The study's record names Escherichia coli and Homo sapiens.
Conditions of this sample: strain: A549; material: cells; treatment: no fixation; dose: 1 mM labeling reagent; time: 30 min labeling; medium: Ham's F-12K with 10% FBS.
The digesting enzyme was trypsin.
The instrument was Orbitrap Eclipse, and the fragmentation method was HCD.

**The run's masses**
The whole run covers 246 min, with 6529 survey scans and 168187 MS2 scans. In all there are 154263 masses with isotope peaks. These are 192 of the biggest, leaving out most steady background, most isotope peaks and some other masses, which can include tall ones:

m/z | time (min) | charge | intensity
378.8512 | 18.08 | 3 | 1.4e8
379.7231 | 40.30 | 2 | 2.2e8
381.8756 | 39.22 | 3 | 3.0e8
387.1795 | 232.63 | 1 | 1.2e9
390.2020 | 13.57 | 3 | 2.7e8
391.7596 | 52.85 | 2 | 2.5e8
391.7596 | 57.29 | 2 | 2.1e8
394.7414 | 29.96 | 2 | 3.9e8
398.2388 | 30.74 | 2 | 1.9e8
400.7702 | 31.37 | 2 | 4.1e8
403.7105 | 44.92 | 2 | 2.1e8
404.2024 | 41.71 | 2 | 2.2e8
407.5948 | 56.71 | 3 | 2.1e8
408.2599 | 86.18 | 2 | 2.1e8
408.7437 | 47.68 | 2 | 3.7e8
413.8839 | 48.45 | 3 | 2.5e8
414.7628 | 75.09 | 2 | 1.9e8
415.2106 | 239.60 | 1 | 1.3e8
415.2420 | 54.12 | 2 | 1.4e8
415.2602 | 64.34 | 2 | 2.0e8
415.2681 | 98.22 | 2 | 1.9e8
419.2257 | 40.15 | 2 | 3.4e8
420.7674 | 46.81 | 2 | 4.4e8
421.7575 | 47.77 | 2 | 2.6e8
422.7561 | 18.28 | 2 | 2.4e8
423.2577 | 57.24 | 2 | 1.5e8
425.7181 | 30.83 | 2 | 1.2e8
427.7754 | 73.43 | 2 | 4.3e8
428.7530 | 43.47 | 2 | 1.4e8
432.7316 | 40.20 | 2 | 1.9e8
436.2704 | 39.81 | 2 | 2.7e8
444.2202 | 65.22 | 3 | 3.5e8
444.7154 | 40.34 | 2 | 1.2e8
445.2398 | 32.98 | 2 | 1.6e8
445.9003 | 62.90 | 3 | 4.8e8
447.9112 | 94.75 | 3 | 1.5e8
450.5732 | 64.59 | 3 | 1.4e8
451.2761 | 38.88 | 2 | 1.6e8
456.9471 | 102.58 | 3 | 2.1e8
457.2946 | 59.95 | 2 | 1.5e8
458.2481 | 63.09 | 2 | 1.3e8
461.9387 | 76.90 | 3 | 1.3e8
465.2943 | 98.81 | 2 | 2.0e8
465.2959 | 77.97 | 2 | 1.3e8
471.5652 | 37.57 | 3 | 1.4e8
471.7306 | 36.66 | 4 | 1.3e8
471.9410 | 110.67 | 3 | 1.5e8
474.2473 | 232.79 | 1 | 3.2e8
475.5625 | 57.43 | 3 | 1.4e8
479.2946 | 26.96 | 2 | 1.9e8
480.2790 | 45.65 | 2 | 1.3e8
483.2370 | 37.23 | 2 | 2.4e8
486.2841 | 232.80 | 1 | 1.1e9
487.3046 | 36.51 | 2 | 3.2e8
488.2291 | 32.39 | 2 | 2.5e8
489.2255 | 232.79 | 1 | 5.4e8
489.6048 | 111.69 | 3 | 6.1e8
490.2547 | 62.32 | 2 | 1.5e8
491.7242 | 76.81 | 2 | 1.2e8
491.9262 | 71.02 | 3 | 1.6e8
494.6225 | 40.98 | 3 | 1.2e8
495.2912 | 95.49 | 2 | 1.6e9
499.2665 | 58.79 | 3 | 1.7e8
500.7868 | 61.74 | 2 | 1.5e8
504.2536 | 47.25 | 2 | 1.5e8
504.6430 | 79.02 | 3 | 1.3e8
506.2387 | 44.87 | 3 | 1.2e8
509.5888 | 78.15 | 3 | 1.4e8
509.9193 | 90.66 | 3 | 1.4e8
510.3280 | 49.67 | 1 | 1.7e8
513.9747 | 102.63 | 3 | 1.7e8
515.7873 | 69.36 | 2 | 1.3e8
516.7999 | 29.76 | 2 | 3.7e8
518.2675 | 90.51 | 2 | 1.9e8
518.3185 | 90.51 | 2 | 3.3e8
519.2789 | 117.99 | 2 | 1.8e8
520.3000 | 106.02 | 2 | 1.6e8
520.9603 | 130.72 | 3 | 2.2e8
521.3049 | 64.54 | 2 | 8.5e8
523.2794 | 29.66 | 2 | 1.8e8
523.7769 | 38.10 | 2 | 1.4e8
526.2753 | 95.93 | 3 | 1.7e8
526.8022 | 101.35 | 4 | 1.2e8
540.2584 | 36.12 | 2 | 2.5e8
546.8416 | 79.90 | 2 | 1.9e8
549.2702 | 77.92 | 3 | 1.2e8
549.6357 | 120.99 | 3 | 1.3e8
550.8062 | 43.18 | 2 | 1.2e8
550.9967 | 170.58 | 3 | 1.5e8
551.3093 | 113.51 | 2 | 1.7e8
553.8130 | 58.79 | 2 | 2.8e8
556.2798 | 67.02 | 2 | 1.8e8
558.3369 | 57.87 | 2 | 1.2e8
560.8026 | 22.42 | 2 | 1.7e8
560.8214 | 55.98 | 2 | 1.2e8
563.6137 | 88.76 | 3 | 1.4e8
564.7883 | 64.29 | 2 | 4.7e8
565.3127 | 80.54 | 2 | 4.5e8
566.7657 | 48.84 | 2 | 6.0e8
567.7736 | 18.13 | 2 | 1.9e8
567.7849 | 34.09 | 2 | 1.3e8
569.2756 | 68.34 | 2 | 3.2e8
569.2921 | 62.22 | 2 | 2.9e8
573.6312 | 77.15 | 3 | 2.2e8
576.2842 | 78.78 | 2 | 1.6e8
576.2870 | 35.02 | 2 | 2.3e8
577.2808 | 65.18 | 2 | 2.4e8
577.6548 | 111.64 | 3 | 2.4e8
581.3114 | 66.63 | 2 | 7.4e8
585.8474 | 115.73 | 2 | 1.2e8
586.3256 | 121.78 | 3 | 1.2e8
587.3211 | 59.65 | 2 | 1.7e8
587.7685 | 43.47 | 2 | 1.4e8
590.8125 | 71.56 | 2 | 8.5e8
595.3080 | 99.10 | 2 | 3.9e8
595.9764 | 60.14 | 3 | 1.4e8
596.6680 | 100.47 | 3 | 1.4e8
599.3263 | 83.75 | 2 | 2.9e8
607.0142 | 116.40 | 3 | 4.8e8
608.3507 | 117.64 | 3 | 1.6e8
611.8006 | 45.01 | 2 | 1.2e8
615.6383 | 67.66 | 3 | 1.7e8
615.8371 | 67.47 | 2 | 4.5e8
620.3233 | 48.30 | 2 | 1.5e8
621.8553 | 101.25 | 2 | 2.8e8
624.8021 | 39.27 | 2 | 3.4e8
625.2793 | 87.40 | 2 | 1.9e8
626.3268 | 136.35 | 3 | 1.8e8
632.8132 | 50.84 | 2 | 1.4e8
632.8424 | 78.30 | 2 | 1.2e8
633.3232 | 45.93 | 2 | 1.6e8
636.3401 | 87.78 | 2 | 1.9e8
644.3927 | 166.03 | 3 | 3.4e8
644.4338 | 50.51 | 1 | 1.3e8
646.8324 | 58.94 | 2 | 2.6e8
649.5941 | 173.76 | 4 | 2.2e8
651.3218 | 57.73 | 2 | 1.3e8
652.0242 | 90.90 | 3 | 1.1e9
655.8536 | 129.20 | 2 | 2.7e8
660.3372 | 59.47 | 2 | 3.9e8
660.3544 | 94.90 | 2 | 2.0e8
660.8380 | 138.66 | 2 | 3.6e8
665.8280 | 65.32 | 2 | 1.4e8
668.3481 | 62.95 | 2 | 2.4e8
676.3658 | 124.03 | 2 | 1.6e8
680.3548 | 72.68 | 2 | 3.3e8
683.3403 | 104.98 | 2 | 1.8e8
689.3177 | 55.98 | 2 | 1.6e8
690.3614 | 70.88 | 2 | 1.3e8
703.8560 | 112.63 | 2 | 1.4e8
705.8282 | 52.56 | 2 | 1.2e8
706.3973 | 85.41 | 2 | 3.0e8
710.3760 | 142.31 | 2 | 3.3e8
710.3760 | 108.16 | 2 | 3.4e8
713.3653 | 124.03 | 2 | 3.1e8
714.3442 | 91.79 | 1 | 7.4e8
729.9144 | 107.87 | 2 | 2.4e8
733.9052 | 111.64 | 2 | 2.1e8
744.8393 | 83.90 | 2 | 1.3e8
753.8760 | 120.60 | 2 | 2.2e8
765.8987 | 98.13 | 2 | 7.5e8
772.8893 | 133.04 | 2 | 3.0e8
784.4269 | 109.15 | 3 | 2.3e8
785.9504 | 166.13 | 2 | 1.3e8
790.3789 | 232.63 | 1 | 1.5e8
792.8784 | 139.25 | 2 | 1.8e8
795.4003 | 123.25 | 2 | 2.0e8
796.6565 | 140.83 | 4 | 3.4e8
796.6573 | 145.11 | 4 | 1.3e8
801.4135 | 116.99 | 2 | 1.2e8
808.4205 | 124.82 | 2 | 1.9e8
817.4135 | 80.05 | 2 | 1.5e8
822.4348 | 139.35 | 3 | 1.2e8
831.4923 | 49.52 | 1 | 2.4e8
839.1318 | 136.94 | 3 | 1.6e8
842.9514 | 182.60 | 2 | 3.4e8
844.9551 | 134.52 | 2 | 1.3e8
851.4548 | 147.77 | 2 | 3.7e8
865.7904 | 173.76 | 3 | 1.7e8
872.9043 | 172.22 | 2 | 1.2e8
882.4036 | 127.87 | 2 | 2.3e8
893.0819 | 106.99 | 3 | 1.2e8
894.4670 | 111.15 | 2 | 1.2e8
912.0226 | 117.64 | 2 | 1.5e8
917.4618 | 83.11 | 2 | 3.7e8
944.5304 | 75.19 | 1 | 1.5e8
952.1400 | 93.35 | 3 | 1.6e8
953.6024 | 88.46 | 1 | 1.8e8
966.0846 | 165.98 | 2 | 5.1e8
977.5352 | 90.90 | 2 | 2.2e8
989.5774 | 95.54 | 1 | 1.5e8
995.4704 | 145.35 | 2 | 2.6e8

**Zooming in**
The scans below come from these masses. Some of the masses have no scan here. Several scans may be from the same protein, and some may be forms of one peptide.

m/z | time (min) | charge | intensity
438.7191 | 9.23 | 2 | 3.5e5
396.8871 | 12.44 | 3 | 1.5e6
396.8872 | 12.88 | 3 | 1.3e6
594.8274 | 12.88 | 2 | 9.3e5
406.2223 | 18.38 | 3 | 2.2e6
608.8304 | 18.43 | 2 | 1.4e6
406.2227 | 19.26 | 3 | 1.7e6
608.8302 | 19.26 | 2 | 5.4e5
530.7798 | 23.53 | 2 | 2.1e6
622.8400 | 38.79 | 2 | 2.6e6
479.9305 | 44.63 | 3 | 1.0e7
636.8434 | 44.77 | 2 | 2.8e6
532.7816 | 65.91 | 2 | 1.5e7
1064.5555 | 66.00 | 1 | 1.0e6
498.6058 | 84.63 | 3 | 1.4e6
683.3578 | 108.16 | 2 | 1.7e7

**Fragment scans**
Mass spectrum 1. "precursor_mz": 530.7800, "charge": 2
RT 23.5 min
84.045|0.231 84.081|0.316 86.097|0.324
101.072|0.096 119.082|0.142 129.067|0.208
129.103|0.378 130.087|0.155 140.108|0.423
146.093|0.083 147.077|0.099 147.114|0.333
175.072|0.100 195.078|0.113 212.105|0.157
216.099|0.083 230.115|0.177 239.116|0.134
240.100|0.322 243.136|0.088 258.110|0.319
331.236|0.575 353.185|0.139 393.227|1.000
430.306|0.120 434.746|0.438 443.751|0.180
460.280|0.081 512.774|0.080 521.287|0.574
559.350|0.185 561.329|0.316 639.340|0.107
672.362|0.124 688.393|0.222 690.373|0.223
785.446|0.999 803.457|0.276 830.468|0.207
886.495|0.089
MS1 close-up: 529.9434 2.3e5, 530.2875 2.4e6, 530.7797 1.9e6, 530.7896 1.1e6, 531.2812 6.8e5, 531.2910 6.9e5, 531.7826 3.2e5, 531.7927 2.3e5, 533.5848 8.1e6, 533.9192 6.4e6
Interpreted peaks: 147.114 [y1 +K] | 331.236 [y2 +K(prop)] | 430.306 [y3 +V] | 559.350 [y4 +E] | 688.393 [y5 +E] | 785.446 [y6 +P] | 393.227 [y6++] | 886.495 [y7 +T] | 443.751 [y7++] | 175.072 [b2 +SS] | 129.103 [y1-H2O] | 130.087 [y1-NH3] | 434.746 [y7-H2O++] | 258.110 [b3-H2O] | 147.077 [a2] | 639.340 [int. PEEVK(prop)] | 84.045 [imm(E-H2O)] | 84.081 [imm(K-NH3)]
Putative peptide: SSTPEEVK(prop)K - 0.90

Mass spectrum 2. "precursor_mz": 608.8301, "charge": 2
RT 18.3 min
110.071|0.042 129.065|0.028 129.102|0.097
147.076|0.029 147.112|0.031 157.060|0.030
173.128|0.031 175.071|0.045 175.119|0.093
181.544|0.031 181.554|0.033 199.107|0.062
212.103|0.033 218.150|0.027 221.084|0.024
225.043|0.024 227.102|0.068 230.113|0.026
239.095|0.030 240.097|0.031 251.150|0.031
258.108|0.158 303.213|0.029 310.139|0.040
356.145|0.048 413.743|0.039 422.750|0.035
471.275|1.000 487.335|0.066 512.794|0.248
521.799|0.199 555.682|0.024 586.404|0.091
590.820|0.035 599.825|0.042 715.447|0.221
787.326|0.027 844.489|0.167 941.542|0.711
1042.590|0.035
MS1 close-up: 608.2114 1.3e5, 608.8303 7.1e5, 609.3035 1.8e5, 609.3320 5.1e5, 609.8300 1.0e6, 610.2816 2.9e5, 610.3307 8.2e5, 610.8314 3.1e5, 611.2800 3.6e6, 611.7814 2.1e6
Relative to scan 1, this peptide measures about 156.10 Da heavier. Recurring here: that scan's b2. Shifted by that mass: scan 1's y1 to 303.213 (y2 here), y2 to 487.335 (y3 here), y3 to 586.404 (y4 here), y4 to 715.447 (y5 here), y5 to 844.489 (y6 here).
Interpreted peaks: 175.119 [y1 +R] | 303.213 [y2 +K] | 487.335 [y3 +K(prop)] | 586.404 [y4 +V] | 715.447 [y5 +E] | 844.489 [y6 +E] | 422.750 [y6++] | 941.542 [y7 +P] | 471.275 [y7++] | 1042.590 [y8 +T] | 521.799 [y8++] | 175.071 [b2 +SS] | 413.743 [y6-H2O++] | 512.794 [y8-H2O++] | 157.060 [b2-H2O] | 258.108 [b3-H2O] | 147.076 [a2] | 599.825 [precursor-H2O++] | 199.107 [int. TP] | 227.102 [int. PE] | 356.145 [int. PEE]
Putative peptide: SSTPEEVK(prop)KR - 0.85; or SSTPEEVKK(prop)R - 0.05
The doubt is over which residue is modified.

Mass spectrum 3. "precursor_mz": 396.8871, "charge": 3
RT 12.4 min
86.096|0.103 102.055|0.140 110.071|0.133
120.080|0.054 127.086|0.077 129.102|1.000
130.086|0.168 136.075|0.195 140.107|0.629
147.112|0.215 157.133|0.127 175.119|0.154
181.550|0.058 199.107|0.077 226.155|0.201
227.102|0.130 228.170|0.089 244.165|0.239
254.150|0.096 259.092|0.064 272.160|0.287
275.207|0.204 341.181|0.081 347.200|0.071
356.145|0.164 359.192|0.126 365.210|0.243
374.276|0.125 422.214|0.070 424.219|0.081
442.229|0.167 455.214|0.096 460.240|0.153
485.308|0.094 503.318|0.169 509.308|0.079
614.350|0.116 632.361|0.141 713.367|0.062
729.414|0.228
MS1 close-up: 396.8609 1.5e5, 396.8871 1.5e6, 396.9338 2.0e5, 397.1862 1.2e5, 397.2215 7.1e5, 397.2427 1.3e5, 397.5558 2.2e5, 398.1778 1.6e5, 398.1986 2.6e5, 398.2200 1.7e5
Interpreted peaks: 147.112 [y1 +K] | 275.207 [y2 +K] | 374.276 [y3 +V] | 503.318 [y4 +E] | 632.361 [y5 +E] | 729.414 [y6 +P] | 365.210 [y6++] | 272.160 [b2 +(prop)-KS] | 359.192 [b3 +S] | 460.240 [b4 +T] | 129.102 [y1-H2O] | 130.086 [y1-NH3] | 485.308 [y4-H2O] | 614.350 [y5-H2O] | 254.150 [b2-H2O] | 341.181 [b3-H2O] | 442.229 [b4-H2O] | 157.133 [a1] | 244.165 [a2] | 199.107 [int. TP] | 227.102 [int. PE] | 228.170 [int. VK] | 259.092 [int. EE] | 356.145 [int. PEE] | 455.214 [int. PEEV] | 102.055 [imm(E)]
Putative peptide: (prop)-KSSTPEEVKK - 0.65; or K(prop)SSTPEEVKK - 0.25
The doubt is over which residue is modified.

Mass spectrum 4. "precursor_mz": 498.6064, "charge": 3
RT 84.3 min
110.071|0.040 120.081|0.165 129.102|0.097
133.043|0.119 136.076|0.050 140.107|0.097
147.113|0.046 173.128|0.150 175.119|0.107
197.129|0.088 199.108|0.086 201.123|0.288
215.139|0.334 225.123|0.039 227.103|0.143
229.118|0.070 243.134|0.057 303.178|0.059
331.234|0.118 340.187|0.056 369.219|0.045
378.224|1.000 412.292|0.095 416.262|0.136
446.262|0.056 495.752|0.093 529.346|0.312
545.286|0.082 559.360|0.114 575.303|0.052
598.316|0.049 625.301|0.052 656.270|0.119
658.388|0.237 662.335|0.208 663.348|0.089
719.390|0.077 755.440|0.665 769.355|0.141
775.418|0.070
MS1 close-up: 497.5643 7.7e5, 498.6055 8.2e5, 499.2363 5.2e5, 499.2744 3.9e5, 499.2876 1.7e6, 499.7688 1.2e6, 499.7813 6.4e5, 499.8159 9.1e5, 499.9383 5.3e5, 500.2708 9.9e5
Interpreted peaks: 147.113 [y1 +K] | 331.234 [y2 +K(prop)] | 446.262 [y3 +D] | 575.303 [y4 +E] | 662.335 [y5 +S] | 775.418 [y6 +L] | 412.292 [b4] | 559.360 [b5 +F] | 719.390 [b6 +C(cam)] | 129.102 [y1-H2O] | 120.081 [imm(F)] | 133.043 [imm(C(cam))]
Putative peptide: KAVLFC(cam)LSEDK(prop)K - 0.90

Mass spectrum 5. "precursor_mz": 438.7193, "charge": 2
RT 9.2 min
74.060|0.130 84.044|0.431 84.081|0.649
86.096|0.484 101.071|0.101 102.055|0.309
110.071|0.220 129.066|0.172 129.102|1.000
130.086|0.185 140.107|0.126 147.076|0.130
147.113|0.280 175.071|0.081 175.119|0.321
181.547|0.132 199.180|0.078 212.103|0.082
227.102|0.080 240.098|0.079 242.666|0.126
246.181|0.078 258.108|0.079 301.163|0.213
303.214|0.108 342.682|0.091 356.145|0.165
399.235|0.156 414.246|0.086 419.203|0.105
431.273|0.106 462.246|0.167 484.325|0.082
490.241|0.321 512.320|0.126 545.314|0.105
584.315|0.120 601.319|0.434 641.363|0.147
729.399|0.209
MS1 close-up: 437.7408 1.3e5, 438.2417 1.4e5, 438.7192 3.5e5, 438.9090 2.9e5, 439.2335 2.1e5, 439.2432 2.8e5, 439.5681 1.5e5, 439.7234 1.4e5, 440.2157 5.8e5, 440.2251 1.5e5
Compared with scan 1, this peptide measures about 184.12 Da lighter. Shared peaks include that scan's b2 and y1. Moved by the same mass, divided by the ion's charge: that scan's y3 to 246.181 (y2 here), y6 to 601.319 (y5 here), y6++ to 301.163 (y5++ here).
Interpreted peaks: 147.113 [y1 +K] | 246.181 [y2 +V] | 601.319 [y5 +PEE] | 301.163 [y5++] | 175.071 [b2 +SS] | 129.102 [y1-H2O] | 130.086 [y1-NH3] | 342.682 [y6-H2O++] | 258.108 [b3-H2O] | 147.076 [a2] | 74.060 [imm(T)] | 84.044 [imm(E-H2O)] | 84.081 [imm(K-NH3)] | 102.055 [imm(E)]
Putative peptide: SSTPEEVK - 0.98
Apparently also in the isolation window: LREIEENQKR, 3+, precursor 438.91. Ions: 175.119 [y1] | 303.214 [y2] | 399.235 [b3] | 431.273 [y3] | 512.320 [b4] | 545.314 [y4] | 641.363 [b5]

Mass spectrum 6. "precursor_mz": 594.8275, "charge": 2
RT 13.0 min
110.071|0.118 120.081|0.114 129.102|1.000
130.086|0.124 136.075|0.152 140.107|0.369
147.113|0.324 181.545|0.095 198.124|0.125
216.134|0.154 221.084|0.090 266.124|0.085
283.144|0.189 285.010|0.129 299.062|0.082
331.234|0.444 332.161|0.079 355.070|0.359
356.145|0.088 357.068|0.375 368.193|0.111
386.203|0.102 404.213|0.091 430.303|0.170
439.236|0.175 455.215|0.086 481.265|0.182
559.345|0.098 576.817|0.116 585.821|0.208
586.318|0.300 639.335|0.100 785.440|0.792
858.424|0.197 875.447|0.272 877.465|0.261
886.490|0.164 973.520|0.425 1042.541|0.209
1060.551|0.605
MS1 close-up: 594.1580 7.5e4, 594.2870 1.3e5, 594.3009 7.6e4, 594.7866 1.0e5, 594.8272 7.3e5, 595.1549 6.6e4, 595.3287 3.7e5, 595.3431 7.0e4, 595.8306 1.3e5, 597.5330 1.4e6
Against scan 1, this peptide measures about 128.10 Da heavier. Shared peaks include that scan's y1, y2, y3, y4, y6 and y7.
Interpreted peaks: 147.113 [y1 +K] | 331.234 [y2 +K(prop)] | 430.303 [y3 +V] | 559.345 [y4 +E] | 785.440 [y6 +PE] | 886.490 [y7 +T] | 973.520 [y8 +S] | 1060.551 [y9 +S] | 216.134 [b2 +KS] | 404.213 [b4 +ST] | 858.424 [b8] | 1042.541 [b9 +K(prop)] | 129.102 [y1-H2O] | 130.086 [y1-NH3] | 198.124 [b2-H2O] | 386.203 [b4-H2O] | 585.821 [precursor-H2O++] | 586.318 [precursor-NH3++] | 356.145 [int. PEE] | 455.215 [int. PEEV] | 639.335 [int. PEEVK(prop)]
Putative peptide: KSSTPEEVK(prop)K - 0.90

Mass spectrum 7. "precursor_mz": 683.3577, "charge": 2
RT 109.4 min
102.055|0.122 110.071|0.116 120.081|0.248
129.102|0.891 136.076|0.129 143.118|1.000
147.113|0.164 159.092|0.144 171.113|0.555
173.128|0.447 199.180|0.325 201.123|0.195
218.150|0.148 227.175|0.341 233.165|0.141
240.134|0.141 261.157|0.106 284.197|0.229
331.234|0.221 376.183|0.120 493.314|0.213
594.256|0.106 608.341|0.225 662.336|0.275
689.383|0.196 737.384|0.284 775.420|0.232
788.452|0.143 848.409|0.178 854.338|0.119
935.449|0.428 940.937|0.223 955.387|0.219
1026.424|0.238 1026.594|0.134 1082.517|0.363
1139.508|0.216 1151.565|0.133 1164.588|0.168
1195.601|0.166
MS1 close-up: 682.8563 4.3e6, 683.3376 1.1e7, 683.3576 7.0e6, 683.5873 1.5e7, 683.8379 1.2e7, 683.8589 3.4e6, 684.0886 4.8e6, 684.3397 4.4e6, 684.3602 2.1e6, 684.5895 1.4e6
Compared with scan 4, the neutral mass is about 128.10 Da lighter. The peaks in common include scan 4's y1, y2, y5 and y6. Shifted by that mass: that scan's b4 to 284.197 (b3 here).
Interpreted peaks: 147.113 [y1 +K] | 331.234 [y2 +K(prop)] | 662.336 [y5 +SED] | 775.420 [y6 +L] | 935.449 [y7 +C(cam)] | 1082.517 [y8 +F] | 1195.601 [y9 +L] | 171.113 [b2 +AV] | 284.197 [b3 +L] | 129.102 [y1-H2O] | 143.118 [a2] | 102.055 [imm(E)] | 120.081 [imm(F)]
Putative peptide: AVLFC(cam)LSEDK(prop)K - 0.90

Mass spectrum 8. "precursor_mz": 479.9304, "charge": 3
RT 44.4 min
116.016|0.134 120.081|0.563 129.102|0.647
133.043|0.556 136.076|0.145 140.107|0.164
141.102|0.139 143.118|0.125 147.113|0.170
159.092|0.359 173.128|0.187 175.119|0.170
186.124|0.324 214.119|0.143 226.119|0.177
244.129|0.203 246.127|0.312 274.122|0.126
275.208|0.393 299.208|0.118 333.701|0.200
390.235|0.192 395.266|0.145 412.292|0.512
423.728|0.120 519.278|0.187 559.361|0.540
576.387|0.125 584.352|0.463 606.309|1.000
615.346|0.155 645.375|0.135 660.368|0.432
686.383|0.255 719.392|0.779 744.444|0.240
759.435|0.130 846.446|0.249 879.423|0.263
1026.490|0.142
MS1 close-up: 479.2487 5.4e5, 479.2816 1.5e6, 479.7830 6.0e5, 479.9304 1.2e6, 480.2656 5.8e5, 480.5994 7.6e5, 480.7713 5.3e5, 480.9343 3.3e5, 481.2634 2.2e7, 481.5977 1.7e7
Relative to scan 4, the neutral mass is about 56.03 Da lighter. Recurring here: that scan's b4, b5, b6 and y1. Shifted by that mass: that scan's y2 to 275.208, y3 to 390.235, y4 to 519.278, y5 to 606.309.
Interpreted peaks: 147.113 [y1 +K] | 275.208 [y2 +K] | 390.235 [y3 +D] | 519.278 [y4 +E] | 606.309 [y5 +S] | 879.423 [y7 +C(cam)L] | 1026.490 [y8 +F] | 299.208 [b3 +KAV] | 412.292 [b4 +L] | 559.361 [b5 +F] | 719.392 [b6 +C(cam)] | 129.102 [y1-H2O] | 141.102 [b3-H2O++] | 395.266 [b4-NH3] | 244.129 [int. DK] | 246.127 [int. C(cam)L-CO] | 274.122 [int. C(cam)L] | 120.081 [imm(F)] | 133.043 [imm(C(cam))]
Putative peptide: KAVLFC(cam)LSEDKK - 0.99

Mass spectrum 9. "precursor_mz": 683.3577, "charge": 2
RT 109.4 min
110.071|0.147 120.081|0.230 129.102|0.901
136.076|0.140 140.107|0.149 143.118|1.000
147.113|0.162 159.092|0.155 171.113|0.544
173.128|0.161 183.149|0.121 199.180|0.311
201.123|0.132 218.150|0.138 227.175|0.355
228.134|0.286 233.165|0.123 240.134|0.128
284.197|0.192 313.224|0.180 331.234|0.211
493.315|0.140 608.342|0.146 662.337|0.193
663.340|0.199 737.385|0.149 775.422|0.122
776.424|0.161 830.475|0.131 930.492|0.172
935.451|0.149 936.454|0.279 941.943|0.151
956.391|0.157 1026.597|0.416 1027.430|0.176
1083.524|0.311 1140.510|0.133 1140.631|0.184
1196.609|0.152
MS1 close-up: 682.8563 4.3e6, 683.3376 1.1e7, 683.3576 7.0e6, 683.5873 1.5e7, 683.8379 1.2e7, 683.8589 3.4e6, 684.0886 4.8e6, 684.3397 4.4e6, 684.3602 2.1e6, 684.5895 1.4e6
Same precursor as scan 7 and at about the same time. Recurring here: scan 7's b2, b3, y1, y2, y5, y6 and y7.
Interpreted peaks: 147.113 [y1 +K] | 331.234 [y2 +K(prop)] | 662.337 [y5 +SED] | 775.422 [y6 +L] | 935.451 [y7 +C(cam)] | 171.113 [b2 +AV] | 284.197 [b3 +L] | 129.102 [y1-H2O] | 313.224 [y2-H2O] | 143.118 [a2] | 120.081 [imm(F)]
Putative peptide: AVLFC(cam)LSEDK(prop)K - 0.90

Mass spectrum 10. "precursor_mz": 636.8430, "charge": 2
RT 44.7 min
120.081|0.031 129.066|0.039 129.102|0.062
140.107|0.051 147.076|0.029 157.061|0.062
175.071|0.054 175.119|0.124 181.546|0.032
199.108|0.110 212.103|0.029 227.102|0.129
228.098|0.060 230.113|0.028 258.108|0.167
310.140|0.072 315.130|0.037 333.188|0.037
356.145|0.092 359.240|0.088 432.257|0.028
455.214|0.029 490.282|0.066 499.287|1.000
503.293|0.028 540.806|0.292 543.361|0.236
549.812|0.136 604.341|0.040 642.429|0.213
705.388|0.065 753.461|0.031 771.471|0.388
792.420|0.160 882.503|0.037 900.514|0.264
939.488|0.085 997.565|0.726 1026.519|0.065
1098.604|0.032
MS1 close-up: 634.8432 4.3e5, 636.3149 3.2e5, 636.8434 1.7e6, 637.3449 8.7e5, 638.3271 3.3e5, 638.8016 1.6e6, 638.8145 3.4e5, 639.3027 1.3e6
Compared with scan 2, this peptide measures about 56.03 Da heavier. The peaks in common include scan 2's b2 and y1. Moved by the same mass: scan 2's y2 to 359.240, y3 to 543.361, y4 to 642.429, y5 to 771.471, y6 to 900.514.
Interpreted peaks: 175.119 [y1 +R] | 359.240 [y2 +K(prop)] | 543.361 [y3 +K(prop)] | 642.429 [y4 +V] | 771.471 [y5 +E] | 900.514 [y6 +E] | 997.565 [y7 +P] | 499.287 [y7++] | 1098.604 [y8 +T] | 549.812 [y8++] | 175.071 [b2 +SS] | 753.461 [y5-H2O] | 882.503 [y6-H2O] | 490.282 [y7-H2O++] | 540.806 [y8-H2O++] | 157.061 [b2-H2O] | 258.108 [b3-H2O] | 147.076 [a2] | 199.108 [int. TP] | 227.102 [int. PE] | 356.145 [int. PEE] | 455.214 [int. PEEV]
Putative peptide: SSTPEEVK(prop)K(prop)R - 0.90

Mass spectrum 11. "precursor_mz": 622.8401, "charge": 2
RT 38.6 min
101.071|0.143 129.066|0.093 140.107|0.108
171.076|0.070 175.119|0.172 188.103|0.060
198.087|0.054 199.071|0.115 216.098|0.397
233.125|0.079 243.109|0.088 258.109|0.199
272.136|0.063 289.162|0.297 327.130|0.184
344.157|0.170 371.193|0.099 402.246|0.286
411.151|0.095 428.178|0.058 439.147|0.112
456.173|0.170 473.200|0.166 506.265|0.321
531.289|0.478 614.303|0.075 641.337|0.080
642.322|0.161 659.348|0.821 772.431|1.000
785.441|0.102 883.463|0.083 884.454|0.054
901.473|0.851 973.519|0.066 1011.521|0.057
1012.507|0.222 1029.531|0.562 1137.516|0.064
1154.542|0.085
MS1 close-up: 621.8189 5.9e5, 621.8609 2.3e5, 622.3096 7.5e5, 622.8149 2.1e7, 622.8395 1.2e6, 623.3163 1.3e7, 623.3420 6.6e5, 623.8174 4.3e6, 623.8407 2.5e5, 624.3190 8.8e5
Interpreted peaks: 175.119 [y1 +R] | 531.289 [y5] | 1029.531 [y10] | 785.441 [b8] | 1011.521 [y10-H2O] | 1012.507 [y10-NH3] | 506.265 [y10-H2O++]
Putative peptide: SKPSSRAASPTR - 0.25; or K(prop)SSTPEEVKK(prop) - 0.20; or K(prop)SSTPEEVK(prop)K - 0.15

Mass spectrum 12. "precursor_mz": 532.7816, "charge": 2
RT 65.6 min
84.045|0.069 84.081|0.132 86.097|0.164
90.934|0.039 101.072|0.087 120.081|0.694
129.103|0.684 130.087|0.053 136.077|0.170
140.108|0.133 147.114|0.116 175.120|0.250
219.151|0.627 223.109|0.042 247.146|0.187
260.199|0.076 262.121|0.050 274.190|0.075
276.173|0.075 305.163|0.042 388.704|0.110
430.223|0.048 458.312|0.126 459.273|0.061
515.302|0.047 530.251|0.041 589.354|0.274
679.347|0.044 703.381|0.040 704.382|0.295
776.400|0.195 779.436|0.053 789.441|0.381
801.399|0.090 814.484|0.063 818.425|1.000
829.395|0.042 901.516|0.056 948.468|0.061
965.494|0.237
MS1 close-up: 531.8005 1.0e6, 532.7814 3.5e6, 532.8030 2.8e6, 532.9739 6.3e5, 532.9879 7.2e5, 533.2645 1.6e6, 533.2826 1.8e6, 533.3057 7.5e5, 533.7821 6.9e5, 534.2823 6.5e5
Interpreted peaks: 175.120 [y1 +R] | 274.190 [y2 +V] | 458.312 [y3 +K(prop)] | 589.354 [y4 +M] | 704.382 [y5 +D] | 818.425 [y6 +N] | 965.494 [y7 +F] | 247.146 [b2 +VF] | 801.399 [y6-NH3] | 948.468 [y7-NH3] | 219.151 [a2] | 262.121 [int. FN] | 120.081 [imm(F)]
Putative peptide: VFNDMK(prop)VR - 0.90

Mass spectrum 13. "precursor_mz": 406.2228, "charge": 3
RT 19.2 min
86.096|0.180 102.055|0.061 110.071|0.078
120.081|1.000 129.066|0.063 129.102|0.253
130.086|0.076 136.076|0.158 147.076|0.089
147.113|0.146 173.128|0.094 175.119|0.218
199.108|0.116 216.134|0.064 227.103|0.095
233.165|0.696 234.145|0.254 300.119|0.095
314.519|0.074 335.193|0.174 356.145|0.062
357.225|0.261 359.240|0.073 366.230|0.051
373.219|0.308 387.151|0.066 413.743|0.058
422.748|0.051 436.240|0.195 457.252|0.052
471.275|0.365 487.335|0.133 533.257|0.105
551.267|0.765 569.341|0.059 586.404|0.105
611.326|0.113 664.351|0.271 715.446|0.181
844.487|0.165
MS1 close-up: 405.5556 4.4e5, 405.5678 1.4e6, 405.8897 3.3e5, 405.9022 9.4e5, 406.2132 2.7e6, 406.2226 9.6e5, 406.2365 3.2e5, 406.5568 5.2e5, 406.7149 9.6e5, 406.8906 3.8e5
The same neutral mass as scan 2, at another charge. A modification may sit on another residue here, which would move the fragments between the two sites. Shared peaks include that scan's y1, y3, y4, y5, y6, y6++ and y7++.
Interpreted peaks: 175.119 [y1 +R] | 359.240 [y2 +K(prop)] | 487.335 [y3 +K] | 586.404 [y4 +V] | 715.446 [y5 +E] | 844.487 [y6 +E] | 422.748 [y6++] | 471.275 [y7++ +P] | 314.519 [y7+++] | 413.743 [y6-H2O++] | 147.076 [a2] | 102.055 [imm(E)]
Putative peptide: SSTPEEVKK(prop)R - 0.85

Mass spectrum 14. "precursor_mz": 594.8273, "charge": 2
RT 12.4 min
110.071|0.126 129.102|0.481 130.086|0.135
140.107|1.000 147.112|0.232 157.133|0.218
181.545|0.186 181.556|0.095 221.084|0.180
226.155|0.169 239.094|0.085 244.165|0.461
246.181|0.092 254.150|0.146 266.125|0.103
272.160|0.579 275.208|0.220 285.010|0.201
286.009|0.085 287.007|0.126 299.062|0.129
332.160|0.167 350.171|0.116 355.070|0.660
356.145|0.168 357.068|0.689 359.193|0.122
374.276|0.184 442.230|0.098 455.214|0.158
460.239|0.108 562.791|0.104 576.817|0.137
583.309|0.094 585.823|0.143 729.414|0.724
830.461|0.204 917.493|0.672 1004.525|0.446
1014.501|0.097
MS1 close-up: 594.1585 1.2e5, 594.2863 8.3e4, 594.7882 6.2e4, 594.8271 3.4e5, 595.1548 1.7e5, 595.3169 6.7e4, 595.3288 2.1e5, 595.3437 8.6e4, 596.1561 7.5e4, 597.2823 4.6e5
Interpreted peaks: 147.112 [y1 +K] | 275.208 [y2 +K] | 374.276 [y3 +V] | 729.414 [y6 +PEE] | 830.461 [y7 +T] | 917.493 [y8 +S] | 1004.525 [y9 +S] | 272.160 [b2 +K(prop)S] | 359.193 [b3 +S] | 460.239 [b4 +T] | 129.102 [y1-H2O] | 130.086 [y1-NH3] | 254.150 [b2-H2O] | 442.230 [b4-H2O] | 157.133 [a1] | 244.165 [a2] | 585.823 [precursor-H2O++] | 356.145 [int. PEE] | 455.214 [int. PEEV] | 583.309 [int. PEEVK]
Putative peptide: K(prop)SSTPEEVKK - 0.85

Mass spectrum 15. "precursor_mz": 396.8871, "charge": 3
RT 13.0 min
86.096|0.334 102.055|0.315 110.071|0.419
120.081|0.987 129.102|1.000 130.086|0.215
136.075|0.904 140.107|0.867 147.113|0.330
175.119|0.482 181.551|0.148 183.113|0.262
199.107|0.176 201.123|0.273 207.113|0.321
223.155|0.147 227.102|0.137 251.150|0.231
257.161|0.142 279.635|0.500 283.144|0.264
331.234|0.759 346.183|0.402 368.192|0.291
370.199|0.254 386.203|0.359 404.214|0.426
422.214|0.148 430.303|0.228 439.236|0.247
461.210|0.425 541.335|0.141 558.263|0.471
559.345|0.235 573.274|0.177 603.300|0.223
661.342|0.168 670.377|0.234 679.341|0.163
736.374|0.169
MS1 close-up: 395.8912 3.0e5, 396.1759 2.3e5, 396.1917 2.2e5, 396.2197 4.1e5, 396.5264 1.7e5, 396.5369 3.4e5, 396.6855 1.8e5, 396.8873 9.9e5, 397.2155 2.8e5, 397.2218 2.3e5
Same neutral mass as scan 6, in a different charge state and at about the same time. Recurring here: that scan's b4, y1, y2, y3 and y4.
Interpreted peaks: 147.113 [y1 +K] | 331.234 [y2 +K(prop)] | 430.303 [y3 +V] | 559.345 [y4 +E] | 404.214 [b4] | 129.102 [y1-H2O] | 130.086 [y1-NH3] | 541.335 [y4-H2O] | 670.377 [y5-H2O] | 199.107 [b2-NH3] | 386.203 [b4-H2O] | 102.055 [imm(E)]
Putative peptide: KSSTPEEVK(prop)K - 0.90

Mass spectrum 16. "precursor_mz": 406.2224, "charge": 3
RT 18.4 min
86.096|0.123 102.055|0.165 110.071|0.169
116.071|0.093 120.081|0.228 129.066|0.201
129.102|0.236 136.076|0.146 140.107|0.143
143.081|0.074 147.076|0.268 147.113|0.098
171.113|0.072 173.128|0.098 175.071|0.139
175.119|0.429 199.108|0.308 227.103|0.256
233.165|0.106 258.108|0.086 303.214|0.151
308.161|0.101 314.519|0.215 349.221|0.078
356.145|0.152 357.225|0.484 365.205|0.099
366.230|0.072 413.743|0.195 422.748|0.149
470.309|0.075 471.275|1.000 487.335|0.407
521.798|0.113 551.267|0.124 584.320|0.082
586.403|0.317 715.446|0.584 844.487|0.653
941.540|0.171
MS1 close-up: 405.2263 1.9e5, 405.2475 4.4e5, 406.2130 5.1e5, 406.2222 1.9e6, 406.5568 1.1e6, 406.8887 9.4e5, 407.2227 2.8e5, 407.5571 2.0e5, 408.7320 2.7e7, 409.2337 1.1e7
The same neutral mass as scan 2, in a different charge state and at about the same time. The peaks in common include scan 2's y3, y4, y5, y6, y6++, y7, y7++ and y8++.
Interpreted peaks: 175.119 [y1 +R] | 303.214 [y2 +K] | 487.335 [y3 +K(prop)] | 586.403 [y4 +V] | 715.446 [y5 +E] | 844.487 [y6 +E] | 422.748 [y6++] | 941.540 [y7 +P] | 471.275 [y7++] | 314.519 [y7+++] | 521.798 [y8++ +T] | 175.071 [b2 +SS] | 470.309 [y3-NH3] | 349.221 [y5-H2O++] | 413.743 [y6-H2O++] | 258.108 [b3-H2O] | 147.076 [a2] | 171.113 [int. TP-CO] | 199.108 [int. TP] | 227.103 [int. PE] | 356.145 [int. PEE] | 102.055 [imm(E)]
Putative peptide: SSTPEEVK(prop)KR - 0.90

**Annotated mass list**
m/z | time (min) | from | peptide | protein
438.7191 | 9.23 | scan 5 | SSTPEEVK | CFL1
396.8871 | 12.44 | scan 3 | (prop)-KSSTPEEVKK (site uncertain) | CFL1
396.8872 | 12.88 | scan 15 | KSSTPEEVK(prop)K | CFL1
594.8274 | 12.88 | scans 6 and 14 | KSSTPEEVK(prop)K | CFL1
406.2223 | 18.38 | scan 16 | SSTPEEVK(prop)KR | CFL1
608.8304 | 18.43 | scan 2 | SSTPEEVK(prop)KR (site uncertain) | CFL1
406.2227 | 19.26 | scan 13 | SSTPEEVKK(prop)R | CFL1
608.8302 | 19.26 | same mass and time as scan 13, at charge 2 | SSTPEEVKK(prop)R | CFL1
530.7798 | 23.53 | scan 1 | SSTPEEVK(prop)K | CFL1
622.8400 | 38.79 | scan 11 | SKPSSRAASPTR (only a guess) | -
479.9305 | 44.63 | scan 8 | KAVLFC(cam)LSEDKK | CFL1
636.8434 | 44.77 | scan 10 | SSTPEEVK(prop)K(prop)R | CFL1
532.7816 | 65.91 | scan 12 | VFNDMK(prop)VR | CFL1 (or a close relative)
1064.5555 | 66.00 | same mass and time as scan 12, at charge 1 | VFNDMK(prop)VR | CFL1 (or a close relative)
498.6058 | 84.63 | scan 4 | KAVLFC(cam)LSEDK(prop)K | CFL1
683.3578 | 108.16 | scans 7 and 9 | AVLFC(cam)LSEDK(prop)K | CFL1

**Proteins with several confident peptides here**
- Scans 1, 2, 3, 4, 5, 6, 7, 8, 9, 10, 12, 13, 14, 15 and 16: 7 peptides of Cofilin-1 (CFL1, P23528). These scans cover residues 14-32 and 34-45 of its 166 residues. 1 of the peptides could also come from a close relative.